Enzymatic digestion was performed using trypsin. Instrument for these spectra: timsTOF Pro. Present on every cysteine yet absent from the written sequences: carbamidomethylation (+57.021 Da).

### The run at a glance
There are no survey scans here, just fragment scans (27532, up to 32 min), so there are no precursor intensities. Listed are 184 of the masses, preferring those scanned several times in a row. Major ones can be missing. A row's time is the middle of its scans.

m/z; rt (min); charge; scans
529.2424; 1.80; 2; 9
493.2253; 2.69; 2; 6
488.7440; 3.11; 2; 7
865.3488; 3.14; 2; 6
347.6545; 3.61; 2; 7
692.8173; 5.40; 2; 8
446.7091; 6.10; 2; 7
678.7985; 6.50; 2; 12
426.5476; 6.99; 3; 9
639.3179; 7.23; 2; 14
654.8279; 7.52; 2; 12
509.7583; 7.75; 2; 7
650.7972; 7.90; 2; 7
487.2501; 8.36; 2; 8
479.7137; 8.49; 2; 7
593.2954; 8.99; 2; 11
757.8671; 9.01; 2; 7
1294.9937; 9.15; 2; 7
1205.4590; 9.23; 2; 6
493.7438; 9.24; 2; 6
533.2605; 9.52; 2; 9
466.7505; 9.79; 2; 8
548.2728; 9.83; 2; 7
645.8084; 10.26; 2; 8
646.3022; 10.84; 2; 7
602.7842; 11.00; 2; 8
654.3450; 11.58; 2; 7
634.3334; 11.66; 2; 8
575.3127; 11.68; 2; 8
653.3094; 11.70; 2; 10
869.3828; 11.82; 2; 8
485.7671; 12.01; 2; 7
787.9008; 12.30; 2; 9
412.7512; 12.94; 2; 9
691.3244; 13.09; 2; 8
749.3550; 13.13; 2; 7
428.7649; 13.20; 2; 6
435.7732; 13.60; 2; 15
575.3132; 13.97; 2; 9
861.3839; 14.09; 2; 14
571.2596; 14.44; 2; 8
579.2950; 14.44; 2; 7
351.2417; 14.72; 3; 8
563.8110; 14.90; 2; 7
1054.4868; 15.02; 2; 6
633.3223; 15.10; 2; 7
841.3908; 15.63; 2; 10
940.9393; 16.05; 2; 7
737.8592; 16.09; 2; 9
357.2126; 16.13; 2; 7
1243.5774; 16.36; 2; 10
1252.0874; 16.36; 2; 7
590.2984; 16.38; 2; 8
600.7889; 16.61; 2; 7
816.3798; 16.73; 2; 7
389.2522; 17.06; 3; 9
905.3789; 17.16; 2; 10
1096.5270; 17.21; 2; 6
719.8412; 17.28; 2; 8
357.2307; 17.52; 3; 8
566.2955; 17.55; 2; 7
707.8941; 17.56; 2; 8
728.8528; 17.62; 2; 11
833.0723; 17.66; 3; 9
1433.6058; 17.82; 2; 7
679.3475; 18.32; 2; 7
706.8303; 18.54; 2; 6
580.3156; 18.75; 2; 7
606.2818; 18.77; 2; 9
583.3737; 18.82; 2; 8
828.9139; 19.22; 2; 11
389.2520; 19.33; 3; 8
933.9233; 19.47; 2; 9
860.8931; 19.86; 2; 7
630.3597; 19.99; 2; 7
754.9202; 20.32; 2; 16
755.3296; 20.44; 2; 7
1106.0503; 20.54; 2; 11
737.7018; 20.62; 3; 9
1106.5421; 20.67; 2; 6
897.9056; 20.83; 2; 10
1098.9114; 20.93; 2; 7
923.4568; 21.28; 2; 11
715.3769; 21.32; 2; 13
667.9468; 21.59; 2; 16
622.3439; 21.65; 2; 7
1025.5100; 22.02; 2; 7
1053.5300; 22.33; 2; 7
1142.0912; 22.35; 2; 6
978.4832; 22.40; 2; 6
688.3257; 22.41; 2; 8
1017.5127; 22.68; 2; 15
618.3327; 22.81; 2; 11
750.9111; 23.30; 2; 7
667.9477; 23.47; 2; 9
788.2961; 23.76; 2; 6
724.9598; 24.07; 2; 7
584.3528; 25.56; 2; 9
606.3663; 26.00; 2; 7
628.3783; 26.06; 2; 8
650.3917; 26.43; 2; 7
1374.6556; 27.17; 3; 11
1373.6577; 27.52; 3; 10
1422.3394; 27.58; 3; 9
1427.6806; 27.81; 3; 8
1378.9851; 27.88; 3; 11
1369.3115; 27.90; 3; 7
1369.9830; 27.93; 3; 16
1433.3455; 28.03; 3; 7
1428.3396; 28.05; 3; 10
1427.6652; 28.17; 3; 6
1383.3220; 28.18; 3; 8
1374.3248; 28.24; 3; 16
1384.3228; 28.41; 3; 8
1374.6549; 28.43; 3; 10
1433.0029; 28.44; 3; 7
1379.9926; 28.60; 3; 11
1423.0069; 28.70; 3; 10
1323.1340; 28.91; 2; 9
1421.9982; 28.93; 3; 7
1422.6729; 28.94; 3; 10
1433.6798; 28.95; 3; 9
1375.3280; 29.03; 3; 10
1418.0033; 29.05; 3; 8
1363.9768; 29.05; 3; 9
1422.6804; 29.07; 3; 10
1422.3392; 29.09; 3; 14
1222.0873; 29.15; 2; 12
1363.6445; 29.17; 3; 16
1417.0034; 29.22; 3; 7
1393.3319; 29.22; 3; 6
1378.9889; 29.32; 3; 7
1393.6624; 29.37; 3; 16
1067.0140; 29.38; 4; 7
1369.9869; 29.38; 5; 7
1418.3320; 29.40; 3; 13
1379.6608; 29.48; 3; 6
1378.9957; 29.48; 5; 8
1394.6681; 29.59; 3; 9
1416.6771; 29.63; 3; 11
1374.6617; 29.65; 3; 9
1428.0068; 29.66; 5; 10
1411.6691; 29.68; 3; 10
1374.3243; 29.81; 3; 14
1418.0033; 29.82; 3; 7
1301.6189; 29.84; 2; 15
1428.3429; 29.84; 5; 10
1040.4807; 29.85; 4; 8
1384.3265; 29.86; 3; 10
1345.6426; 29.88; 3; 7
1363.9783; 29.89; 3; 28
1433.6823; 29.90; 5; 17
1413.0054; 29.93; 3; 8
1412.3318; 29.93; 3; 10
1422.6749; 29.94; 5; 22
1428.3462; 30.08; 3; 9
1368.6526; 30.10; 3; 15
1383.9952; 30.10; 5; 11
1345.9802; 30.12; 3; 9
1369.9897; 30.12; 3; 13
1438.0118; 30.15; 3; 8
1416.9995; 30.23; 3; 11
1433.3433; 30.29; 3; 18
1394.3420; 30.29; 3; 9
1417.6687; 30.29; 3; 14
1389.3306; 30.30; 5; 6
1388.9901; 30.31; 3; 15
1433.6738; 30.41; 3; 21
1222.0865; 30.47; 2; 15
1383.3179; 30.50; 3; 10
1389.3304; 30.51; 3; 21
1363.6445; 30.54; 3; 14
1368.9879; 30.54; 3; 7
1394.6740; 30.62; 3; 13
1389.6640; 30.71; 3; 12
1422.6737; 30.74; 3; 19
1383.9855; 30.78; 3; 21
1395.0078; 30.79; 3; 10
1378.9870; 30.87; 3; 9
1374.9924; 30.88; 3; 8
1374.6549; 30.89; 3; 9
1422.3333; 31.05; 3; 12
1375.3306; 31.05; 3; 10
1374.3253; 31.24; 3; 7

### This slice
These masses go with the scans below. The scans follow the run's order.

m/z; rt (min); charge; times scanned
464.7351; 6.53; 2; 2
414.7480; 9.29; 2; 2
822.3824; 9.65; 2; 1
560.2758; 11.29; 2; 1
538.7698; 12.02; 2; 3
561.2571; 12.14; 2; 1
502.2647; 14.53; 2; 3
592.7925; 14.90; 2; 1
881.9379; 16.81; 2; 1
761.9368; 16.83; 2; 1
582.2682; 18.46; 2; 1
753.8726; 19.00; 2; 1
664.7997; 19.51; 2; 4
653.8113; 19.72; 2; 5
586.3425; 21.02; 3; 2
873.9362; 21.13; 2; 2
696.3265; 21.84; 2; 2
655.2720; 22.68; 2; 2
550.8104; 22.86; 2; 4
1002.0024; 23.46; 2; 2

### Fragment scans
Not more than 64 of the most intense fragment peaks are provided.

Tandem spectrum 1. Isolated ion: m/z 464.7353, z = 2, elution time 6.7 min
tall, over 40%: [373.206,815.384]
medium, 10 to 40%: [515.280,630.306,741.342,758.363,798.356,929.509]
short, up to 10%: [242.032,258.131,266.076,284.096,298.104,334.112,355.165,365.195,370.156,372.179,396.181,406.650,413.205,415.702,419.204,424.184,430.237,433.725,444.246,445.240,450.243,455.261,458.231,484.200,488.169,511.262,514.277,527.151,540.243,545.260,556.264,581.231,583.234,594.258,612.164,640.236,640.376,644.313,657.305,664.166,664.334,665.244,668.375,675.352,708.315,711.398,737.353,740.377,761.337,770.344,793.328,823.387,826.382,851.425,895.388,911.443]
Peptide candidates:
  LGQDAAPEK, probability 0.99
Marked peaks:
373.206 y3
396.181 b4-H2O
444.246 y4
515.280 y5
556.264 b6
630.306 y6
741.342 y7-NH3
758.363 y7
798.356 y8-NH3
815.384 y8

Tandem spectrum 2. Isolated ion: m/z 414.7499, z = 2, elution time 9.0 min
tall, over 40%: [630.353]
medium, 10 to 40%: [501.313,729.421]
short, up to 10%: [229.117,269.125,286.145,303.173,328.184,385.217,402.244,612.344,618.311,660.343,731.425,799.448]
Peptide candidates:
  VVEVVQR, probability 0.99
Marked peaks:
229.117 int. VE
286.145 y2-NH3
303.173 y2
328.184 b3
385.217 y3-NH3
402.244 y3
501.313 y4
612.344 y5-H2O
630.353 y5
729.421 y6

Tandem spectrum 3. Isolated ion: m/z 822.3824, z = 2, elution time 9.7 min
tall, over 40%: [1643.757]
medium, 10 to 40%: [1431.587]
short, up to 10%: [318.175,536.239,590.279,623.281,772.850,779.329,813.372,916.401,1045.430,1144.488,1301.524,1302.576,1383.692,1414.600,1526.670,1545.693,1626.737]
Peptide candidates:
  VLEGTVEHQDSMGNK, probability 0.90
Marked peaks:
318.175 y3
536.239 y5
623.281 y11++
772.850 y14++
779.329 y7
813.372 precursor-H2O++
916.401 y8
1045.430 y9
1144.488 y10
1302.576 y12
1414.600 y13-NH3
1431.587 y13
1526.670 y14-H2O
1643.757 precursor

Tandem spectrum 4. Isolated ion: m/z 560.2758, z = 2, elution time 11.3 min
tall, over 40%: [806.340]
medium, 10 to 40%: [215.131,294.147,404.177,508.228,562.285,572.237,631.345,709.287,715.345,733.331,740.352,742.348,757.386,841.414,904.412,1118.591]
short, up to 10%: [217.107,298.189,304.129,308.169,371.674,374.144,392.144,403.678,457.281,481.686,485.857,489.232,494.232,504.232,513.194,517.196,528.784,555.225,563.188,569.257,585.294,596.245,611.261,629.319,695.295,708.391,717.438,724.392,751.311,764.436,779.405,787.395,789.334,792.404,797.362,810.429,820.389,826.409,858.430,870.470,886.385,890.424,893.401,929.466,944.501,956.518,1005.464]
Peptide candidates:
  LTVPHYDM[+15.9949]K, probability 0.90
Marked peaks:
294.147 y2
392.144 y3-NH3
403.678 y6++
563.188 int. HYDM[+15.9949]
572.237 y4
709.287 y5
742.348 y6-CH4SO
806.340 y6
826.409 b7
841.414 y7-CH4SO

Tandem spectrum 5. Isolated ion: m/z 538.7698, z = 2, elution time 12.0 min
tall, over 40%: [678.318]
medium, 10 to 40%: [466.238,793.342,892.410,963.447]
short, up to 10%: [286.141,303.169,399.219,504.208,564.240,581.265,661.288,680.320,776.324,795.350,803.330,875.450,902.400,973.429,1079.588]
Peptide candidates:
  IAVDPDYQR, probability 0.99
Marked peaks:
399.219 b4
466.238 y3
504.208 int. PDYQ
564.240 y4-NH3
581.265 y4
661.288 y5-NH3
678.318 y5
793.342 y6
892.410 y7
963.447 y8

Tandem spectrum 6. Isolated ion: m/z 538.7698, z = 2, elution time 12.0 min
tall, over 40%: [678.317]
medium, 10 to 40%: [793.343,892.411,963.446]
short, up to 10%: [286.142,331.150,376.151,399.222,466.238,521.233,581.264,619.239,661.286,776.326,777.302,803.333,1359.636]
The same precursor as scan 5 and at about the same time. Shared peaks include that scan's b4, y3, y4, y5, y6, y7 and y8.
Peptide candidates:
  IAVDPDYQR, probability 0.99
Marked peaks:
331.150 y5-NH3++
376.151 int. PDY
399.222 b4
466.238 y3
581.264 y4
661.286 y5-NH3
678.317 y5
793.343 y6
892.411 y7
963.446 y8

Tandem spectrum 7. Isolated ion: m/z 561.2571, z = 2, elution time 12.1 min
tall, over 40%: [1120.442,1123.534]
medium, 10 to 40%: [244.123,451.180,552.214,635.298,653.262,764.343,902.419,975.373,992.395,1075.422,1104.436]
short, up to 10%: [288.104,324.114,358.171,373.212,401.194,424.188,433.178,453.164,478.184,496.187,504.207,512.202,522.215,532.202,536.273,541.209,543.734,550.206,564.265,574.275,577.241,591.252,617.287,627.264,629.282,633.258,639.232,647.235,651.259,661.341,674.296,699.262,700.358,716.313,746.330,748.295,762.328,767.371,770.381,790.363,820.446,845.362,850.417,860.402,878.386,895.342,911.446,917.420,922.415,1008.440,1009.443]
Peptide candidates:
  ITDAYAENPQ, probability 0.85
Marked peaks:
358.171 y3
536.273 a5
564.265 b5
617.287 b6-H2O
635.298 b6
746.330 b7-H2O
764.343 b7
878.386 b8

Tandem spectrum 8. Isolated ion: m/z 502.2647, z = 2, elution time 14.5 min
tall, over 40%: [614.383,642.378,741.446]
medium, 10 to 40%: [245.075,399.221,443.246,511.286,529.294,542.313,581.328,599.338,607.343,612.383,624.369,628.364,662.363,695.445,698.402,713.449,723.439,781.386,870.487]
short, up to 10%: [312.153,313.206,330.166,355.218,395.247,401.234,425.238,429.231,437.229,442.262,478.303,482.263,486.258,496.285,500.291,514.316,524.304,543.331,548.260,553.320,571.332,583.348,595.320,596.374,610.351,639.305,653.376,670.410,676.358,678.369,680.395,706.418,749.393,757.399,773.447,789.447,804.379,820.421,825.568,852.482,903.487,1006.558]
Peptide candidates:
  AKLESLVED, probability 0.98
Marked peaks:
245.075 y2-H2O
312.153 int. LES-H2O
330.166 int. LES
425.238 b4-NH3
429.231 int. ESLV
442.262 b4
443.246 int. LESL
511.286 b5-H2O
529.294 b5
614.383 a6
624.369 b6-H2O
642.378 b6
713.449 a7
723.439 b7-H2O
741.446 b7
852.482 b8-H2O
870.487 b8

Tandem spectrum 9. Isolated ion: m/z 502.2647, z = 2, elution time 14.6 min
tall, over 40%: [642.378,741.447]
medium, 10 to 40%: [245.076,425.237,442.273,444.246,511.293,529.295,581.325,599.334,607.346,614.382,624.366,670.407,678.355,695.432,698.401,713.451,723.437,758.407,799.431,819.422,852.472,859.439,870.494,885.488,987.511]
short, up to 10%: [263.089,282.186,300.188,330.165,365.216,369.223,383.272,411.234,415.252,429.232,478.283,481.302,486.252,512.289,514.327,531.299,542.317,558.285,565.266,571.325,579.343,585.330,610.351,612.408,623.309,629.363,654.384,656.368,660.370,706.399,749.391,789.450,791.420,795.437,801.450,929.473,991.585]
The same precursor as scan 8 and at about the same time. The peaks in common include that scan's b4, b5, b6, b7 and b8.
Peptide candidates:
  AKLESLVED, probability 0.98
Marked peaks:
245.076 y2-H2O
263.089 y2
330.165 int. LES
425.237 b4-NH3
429.232 int. ESLV
442.273 b4
511.293 b5-H2O
529.295 b5
614.382 a6
624.366 b6-H2O
642.378 b6
713.451 a7
723.437 b7-H2O
741.447 b7
852.472 b8-H2O
870.494 b8

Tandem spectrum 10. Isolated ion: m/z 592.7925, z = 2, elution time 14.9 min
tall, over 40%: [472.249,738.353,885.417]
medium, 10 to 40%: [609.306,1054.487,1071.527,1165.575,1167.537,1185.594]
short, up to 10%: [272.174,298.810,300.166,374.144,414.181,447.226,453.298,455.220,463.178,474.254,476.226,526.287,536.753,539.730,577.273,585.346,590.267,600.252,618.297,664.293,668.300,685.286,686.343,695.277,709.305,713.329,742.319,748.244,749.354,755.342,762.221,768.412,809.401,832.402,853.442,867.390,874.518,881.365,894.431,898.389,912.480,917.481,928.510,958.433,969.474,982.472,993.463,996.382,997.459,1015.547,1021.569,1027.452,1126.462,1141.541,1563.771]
Peptide candidates:
  LWFEHPAER, probability 0.98
Marked peaks:
272.174 a2
300.166 b2
455.220 y4-NH3
472.249 y4
600.252 int. WFEH
609.306 y5
713.329 b5
738.353 y6
867.390 y7-H2O
885.417 y7
1054.487 y8-NH3

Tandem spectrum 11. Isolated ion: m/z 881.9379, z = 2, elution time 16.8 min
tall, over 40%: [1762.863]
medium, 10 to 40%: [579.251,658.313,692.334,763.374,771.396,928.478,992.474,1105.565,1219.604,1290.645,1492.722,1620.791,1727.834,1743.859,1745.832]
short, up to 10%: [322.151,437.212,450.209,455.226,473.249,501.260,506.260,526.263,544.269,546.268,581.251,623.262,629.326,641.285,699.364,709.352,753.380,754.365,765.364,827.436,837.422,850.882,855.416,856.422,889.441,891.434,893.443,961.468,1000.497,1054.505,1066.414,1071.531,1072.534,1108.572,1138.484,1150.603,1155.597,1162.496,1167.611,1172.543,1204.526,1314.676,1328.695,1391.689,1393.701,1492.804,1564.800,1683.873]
Peptide candidates:
  AAGATTANITQAIEQM[+15.9949]R, probability 0.99
Marked peaks:
322.151 y2
450.209 y3
455.226 b6-H2O
526.263 b7-H2O
544.269 b7
579.251 y4
641.285 b8-NH3
658.313 b8
692.334 y5
753.380 b9-H2O
754.365 b9-NH3
763.374 y6
771.396 b9
827.436 y7-CH4SO
837.422 y16-H2O++
855.416 b10-NH3
891.434 y7
928.478 y8-CH4SO
992.474 y8
1000.497 b11
1054.505 b12-NH3
1071.531 b12
1072.534 b12 isotope
1105.565 y9
1155.597 y10-CH4SO
1167.611 b13-NH3
1219.604 y10
1290.645 y11
1391.689 y12
1492.722 y13
1620.791 y15
1762.863 precursor

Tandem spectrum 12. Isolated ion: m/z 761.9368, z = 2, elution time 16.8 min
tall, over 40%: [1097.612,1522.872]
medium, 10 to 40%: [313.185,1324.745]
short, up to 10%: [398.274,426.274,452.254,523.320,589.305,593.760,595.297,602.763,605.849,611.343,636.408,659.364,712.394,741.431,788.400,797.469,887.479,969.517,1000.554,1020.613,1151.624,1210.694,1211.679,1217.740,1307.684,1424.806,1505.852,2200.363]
Peptide candidates:
  VVNLPLVERPVCK, probability 0.99
Marked peaks:
313.185 b3
398.274 a4
426.274 b4
523.320 b5
605.849 y10++
636.408 b6
659.364 y5
712.394 y12++
788.400 y6
887.479 y7
1000.554 y8
1020.613 b9
1097.612 y9
1210.694 y10
1324.745 y11
1522.872 precursor

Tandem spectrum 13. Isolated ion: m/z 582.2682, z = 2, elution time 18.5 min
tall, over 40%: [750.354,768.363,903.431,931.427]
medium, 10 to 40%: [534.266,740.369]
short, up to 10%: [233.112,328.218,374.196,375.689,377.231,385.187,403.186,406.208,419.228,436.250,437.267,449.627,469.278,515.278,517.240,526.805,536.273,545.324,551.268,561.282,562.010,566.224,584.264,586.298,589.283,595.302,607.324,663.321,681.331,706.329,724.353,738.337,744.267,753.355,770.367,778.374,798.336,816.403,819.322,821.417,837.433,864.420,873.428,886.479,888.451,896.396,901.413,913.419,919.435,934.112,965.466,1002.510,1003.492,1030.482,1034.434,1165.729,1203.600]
Peptide candidates:
  RYVDFSYVD, probability 0.99
Marked peaks:
233.112 y2
517.240 b4-NH3
534.266 b4
663.321 b5-H2O
681.331 b5
740.369 a6
750.354 b6-H2O
768.363 b6
903.431 a7
913.419 b7-H2O
931.427 b7

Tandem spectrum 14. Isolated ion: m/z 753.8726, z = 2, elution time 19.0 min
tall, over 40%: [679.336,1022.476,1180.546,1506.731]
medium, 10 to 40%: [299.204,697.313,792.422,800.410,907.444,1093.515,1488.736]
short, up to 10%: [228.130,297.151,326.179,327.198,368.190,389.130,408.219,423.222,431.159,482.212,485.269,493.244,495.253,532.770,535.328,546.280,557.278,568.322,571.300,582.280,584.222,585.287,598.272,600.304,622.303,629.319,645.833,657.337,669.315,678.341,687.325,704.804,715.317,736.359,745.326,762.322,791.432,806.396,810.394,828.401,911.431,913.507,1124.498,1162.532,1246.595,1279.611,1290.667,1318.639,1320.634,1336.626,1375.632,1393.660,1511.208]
Peptide candidates:
  IGGVSADDLPSSFGGK, probability 0.99
Marked peaks:
228.130 b3
299.204 a4
327.198 b4
389.130 int. SADD
408.219 y4
485.269 b6
495.253 y5
582.280 y6
600.304 b7
679.336 y7
687.325 a8
697.313 b8-H2O
715.317 b8
792.422 y8
800.410 a9
810.394 b9-H2O
828.401 b9
907.444 y9
1022.476 y10
1093.515 y11
1162.532 y12-H2O
1180.546 y12
1246.595 b13
1279.611 y13
1318.639 y14-H2O
1336.626 y14
1375.632 y15-H2O
1393.660 y15
1506.731 precursor

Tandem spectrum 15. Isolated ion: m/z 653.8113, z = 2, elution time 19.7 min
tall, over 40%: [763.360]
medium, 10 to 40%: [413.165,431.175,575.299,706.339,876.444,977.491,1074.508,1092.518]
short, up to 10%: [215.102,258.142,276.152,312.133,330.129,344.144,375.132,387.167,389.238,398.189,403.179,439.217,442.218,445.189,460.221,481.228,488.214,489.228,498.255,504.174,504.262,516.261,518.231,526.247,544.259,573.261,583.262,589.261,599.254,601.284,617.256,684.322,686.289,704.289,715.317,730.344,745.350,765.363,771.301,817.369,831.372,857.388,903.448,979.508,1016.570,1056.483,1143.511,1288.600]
Peptide candidates:
  DVDTLGMADIEK, probability 0.99
Marked peaks:
215.102 b2
258.142 y2-H2O
276.152 y2
330.129 b3
375.132 int. GMAD
389.238 y3
403.179 a4
413.165 b4-H2O
431.175 b4
504.262 y4
516.261 a5
526.247 b5-H2O
544.259 b5
575.299 y5
583.262 b6-H2O
601.284 b6
706.339 y6
745.350 y7-H2O
763.360 y7
876.444 y8
977.491 y9
1074.508 y10-H2O
1092.518 y10

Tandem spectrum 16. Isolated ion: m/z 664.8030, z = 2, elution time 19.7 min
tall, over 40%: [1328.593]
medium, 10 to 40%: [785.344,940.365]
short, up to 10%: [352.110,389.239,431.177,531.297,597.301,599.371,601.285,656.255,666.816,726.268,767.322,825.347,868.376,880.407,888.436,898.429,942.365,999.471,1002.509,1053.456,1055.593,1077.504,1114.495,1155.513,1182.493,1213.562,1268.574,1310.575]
Relative to scan 15, this peptide measures about 21.98 Da heavier. The peaks in common include scan 15's b4, b6 and y3. Moved by the same mass: that scan's y7 to 785.344, y8 to 898.429, y9 to 999.471, y10 to 1114.495.
Peptide candidates:
  DVDTLGMADIEK, carrying a sodium ion in place of a proton (+21.982 Da) at an undetermined site, probability 0.90
Marked peaks:
389.239 y3
431.177 b4
601.285 b6
785.344 y7
880.407 y8-H2O
898.429 y8
940.365 b9
999.471 y9
1053.456 b10
1114.495 y10
1182.493 b11
1213.562 y11
1328.593 precursor

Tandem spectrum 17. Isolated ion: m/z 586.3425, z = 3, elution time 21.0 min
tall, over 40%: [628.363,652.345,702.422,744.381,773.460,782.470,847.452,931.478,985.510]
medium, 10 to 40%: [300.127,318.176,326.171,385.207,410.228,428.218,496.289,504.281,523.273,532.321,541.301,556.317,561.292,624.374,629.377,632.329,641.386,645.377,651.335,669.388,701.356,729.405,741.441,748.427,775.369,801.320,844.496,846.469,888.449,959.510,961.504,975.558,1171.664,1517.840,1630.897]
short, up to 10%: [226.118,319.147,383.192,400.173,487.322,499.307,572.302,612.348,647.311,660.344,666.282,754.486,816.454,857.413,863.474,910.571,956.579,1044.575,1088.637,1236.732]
Peptide candidates:
  KLNAEIIKPVFLDEK, probability 0.90
Marked peaks:
326.171 y5++
556.317 b5
651.335 y5
669.388 b6
741.441 b13++
754.486 a7
782.470 b7
847.452 y7
910.571 b8
975.558 y8
1088.637 y9
1236.732 b11-NH3

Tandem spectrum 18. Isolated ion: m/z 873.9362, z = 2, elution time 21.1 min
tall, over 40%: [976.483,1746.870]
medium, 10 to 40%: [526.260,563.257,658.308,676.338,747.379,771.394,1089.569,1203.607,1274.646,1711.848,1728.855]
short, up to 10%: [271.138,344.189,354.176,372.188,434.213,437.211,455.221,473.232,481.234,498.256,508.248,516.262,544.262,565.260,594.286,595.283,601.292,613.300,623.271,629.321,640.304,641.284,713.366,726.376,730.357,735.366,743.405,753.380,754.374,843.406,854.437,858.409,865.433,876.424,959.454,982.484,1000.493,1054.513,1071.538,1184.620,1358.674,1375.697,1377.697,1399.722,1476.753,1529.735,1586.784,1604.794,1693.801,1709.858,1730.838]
Relative to scan 11, the neutral mass is about 16.00 Da lighter. The peaks in common include that scan's b7, b8, b9, b11 and b12. Moved by the same mass: scan 11's y3 to 434.213, y4 to 563.257, y5 to 676.338, y6 to 747.379, y8 to 976.483.
Peptide candidates:
  AAGATTANITQAIEQMR, probability 0.99
Marked peaks:
271.138 b4
344.189 a5
354.176 b5-H2O
372.188 b5
434.213 y3
455.221 b6-H2O
473.232 b6
526.260 b7-H2O
544.262 b7
563.257 y4
629.321 y11-NH3++
640.304 b8-H2O
641.284 b8-NH3
658.308 b8
676.338 y5
730.357 y6-NH3
743.405 a9
747.379 y6
753.380 b9-H2O
754.374 b9-NH3
771.394 b9
854.437 b10-H2O
858.409 y7-NH3
865.433 precursor-NH3++
959.454 y8-NH3
976.483 y8
982.484 b11-H2O
1000.493 b11
1054.513 b12-NH3
1071.538 b12
1089.569 y9
1184.620 b13
1203.607 y10
1274.646 y11
1358.674 y12-NH3
1375.697 y12
1476.753 y13
1586.784 y15-H2O
1604.794 y15
1746.870 precursor

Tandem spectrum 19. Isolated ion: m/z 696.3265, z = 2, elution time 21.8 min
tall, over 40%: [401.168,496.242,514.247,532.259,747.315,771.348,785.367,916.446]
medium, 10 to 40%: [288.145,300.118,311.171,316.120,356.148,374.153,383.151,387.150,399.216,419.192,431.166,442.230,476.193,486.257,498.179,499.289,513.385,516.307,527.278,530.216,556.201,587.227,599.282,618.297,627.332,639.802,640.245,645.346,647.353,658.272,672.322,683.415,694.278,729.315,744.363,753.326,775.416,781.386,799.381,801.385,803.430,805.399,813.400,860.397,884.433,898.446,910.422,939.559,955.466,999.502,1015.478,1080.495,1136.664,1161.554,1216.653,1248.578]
Peptide candidates:
  DTTTIIDGVGEEAA, probability 0.60
Marked peaks:
300.118 b3-H2O
387.150 int. GEEA
401.168 b4-H2O
476.193 y5
514.247 b5-H2O
532.259 b5
627.332 b6-H2O
645.346 b6
729.315 y8-H2O
747.315 y8
799.381 b8-H2O
860.397 y9
898.446 b9-H2O
916.446 b9
955.466 b10-H2O

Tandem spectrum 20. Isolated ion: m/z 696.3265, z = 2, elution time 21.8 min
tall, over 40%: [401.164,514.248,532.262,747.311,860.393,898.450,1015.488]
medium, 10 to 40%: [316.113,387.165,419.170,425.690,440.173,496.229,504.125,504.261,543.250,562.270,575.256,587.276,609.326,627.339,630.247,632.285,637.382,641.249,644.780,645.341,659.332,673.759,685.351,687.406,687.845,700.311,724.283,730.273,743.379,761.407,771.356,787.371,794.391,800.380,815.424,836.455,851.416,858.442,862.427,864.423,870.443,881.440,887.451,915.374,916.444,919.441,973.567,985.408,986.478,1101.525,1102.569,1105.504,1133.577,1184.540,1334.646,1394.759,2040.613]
Peptide candidates:
  DTTTIIDGVGEEAA, probability 0.90
Marked peaks:
316.113 int. GEE
401.164 b4-H2O
419.170 b4
504.261 a5
514.248 b5-H2O
532.262 b5
575.256 y6
627.339 b6-H2O
632.285 y7
645.341 b6
747.311 y8
860.393 y9
898.450 b9-H2O
916.444 b9

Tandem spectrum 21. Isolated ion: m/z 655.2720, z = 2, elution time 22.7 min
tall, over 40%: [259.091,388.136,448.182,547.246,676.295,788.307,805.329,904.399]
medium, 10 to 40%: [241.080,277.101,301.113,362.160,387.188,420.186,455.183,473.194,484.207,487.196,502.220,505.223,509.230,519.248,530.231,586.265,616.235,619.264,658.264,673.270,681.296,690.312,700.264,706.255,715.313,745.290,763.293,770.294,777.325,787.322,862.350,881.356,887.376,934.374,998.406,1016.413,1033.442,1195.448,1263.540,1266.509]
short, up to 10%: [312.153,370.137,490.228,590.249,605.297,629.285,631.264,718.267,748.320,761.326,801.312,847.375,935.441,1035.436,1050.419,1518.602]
Peptide candidates:
  DANFVEEVEEE, probability 0.99
Marked peaks:
259.091 y2-H2O
277.101 y2
301.113 b3
388.136 y3-H2O
420.186 a4
448.182 b4
487.196 y4-H2O
490.228 int. NFVE
505.223 int. FVEE
530.231 b5-NH3
547.246 b5
616.235 y5-H2O
676.295 b6
745.290 y6-H2O
763.293 y6
787.322 b7-H2O
788.307 b7-NH3
805.329 b7
862.350 y7
887.376 b8-NH3
904.399 b8
1016.413 b9-NH3
1033.442 b9

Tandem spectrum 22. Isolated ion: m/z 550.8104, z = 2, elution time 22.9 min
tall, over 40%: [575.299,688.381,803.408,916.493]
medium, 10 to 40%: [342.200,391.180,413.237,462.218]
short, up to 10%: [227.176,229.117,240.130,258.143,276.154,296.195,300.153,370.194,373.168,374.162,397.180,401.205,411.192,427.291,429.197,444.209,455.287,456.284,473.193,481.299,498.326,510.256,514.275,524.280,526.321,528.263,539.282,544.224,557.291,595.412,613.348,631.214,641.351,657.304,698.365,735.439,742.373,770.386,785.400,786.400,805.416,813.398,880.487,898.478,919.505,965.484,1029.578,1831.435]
Peptide candidates:
  ALLDILADEK, probability 0.99
Marked peaks:
227.176 int. LL
229.117 int. LD
258.143 y2-H2O
276.154 y2
300.153 int. LAD
342.200 int. LLD
373.168 y3-H2O
391.180 y3
413.237 b4
429.197 int. LADE
444.209 y4-H2O
455.287 int. LLDI
462.218 y4
498.326 a5
526.321 b5
557.291 y5-H2O
575.299 y5
688.381 y6
785.400 y7-H2O
803.408 y7
898.478 y8-H2O
916.493 y8
1029.578 y9

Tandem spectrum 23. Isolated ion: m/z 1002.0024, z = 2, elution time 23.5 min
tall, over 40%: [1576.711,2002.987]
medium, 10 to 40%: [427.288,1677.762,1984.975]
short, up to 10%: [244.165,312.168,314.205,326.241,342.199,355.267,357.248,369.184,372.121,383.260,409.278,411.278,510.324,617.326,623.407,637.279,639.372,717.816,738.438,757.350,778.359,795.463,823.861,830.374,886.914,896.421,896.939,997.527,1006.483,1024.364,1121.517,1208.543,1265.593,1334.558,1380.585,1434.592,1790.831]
Peptide candidates:
  LVITPVDGSDPYEEMIPK, probability 0.99
Marked peaks:
244.165 y2
314.205 int. VIT
326.241 b3
357.248 y3
409.278 b4-H2O
427.288 b4
617.326 y5
623.407 b6
738.438 b7
795.463 b8
830.374 y15-H2O++
886.914 y16-H2O++
997.527 b10
1006.483 y8
1121.517 y9
1208.543 y10
1380.585 y12
1576.711 y14
1677.762 y15
1790.831 y16
2002.987 precursor

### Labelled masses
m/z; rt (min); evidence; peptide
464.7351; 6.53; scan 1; LGQDAAPEK
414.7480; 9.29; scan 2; VVEVVQR
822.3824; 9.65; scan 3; VLEGTVEHQDSMGNK
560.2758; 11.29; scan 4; LTVPHYDM[+15.9949]K
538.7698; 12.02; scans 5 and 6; IAVDPDYQR
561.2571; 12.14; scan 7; ITDAYAENPQ
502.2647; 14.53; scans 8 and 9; AKLESLVED
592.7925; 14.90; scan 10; LWFEHPAER
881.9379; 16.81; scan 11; AAGATTANITQAIEQM[+15.9949]R
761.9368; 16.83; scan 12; VVNLPLVERPVCK
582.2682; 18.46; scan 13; RYVDFSYVD
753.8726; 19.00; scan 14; IGGVSADDLPSSFGGK
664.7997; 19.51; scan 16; DVDTLGMADIEK plus a sodium ion in place of a proton (+21.982 Da), site not determined
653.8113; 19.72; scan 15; DVDTLGMADIEK
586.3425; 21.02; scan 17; KLNAEIIKPVFLDEK
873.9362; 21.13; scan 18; AAGATTANITQAIEQMR
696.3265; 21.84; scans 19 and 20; DTTTIIDGVGEEAA
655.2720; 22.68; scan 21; DANFVEEVEEE
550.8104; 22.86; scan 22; ALLDILADEK
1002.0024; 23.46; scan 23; LVITPVDGSDPYEEMIPK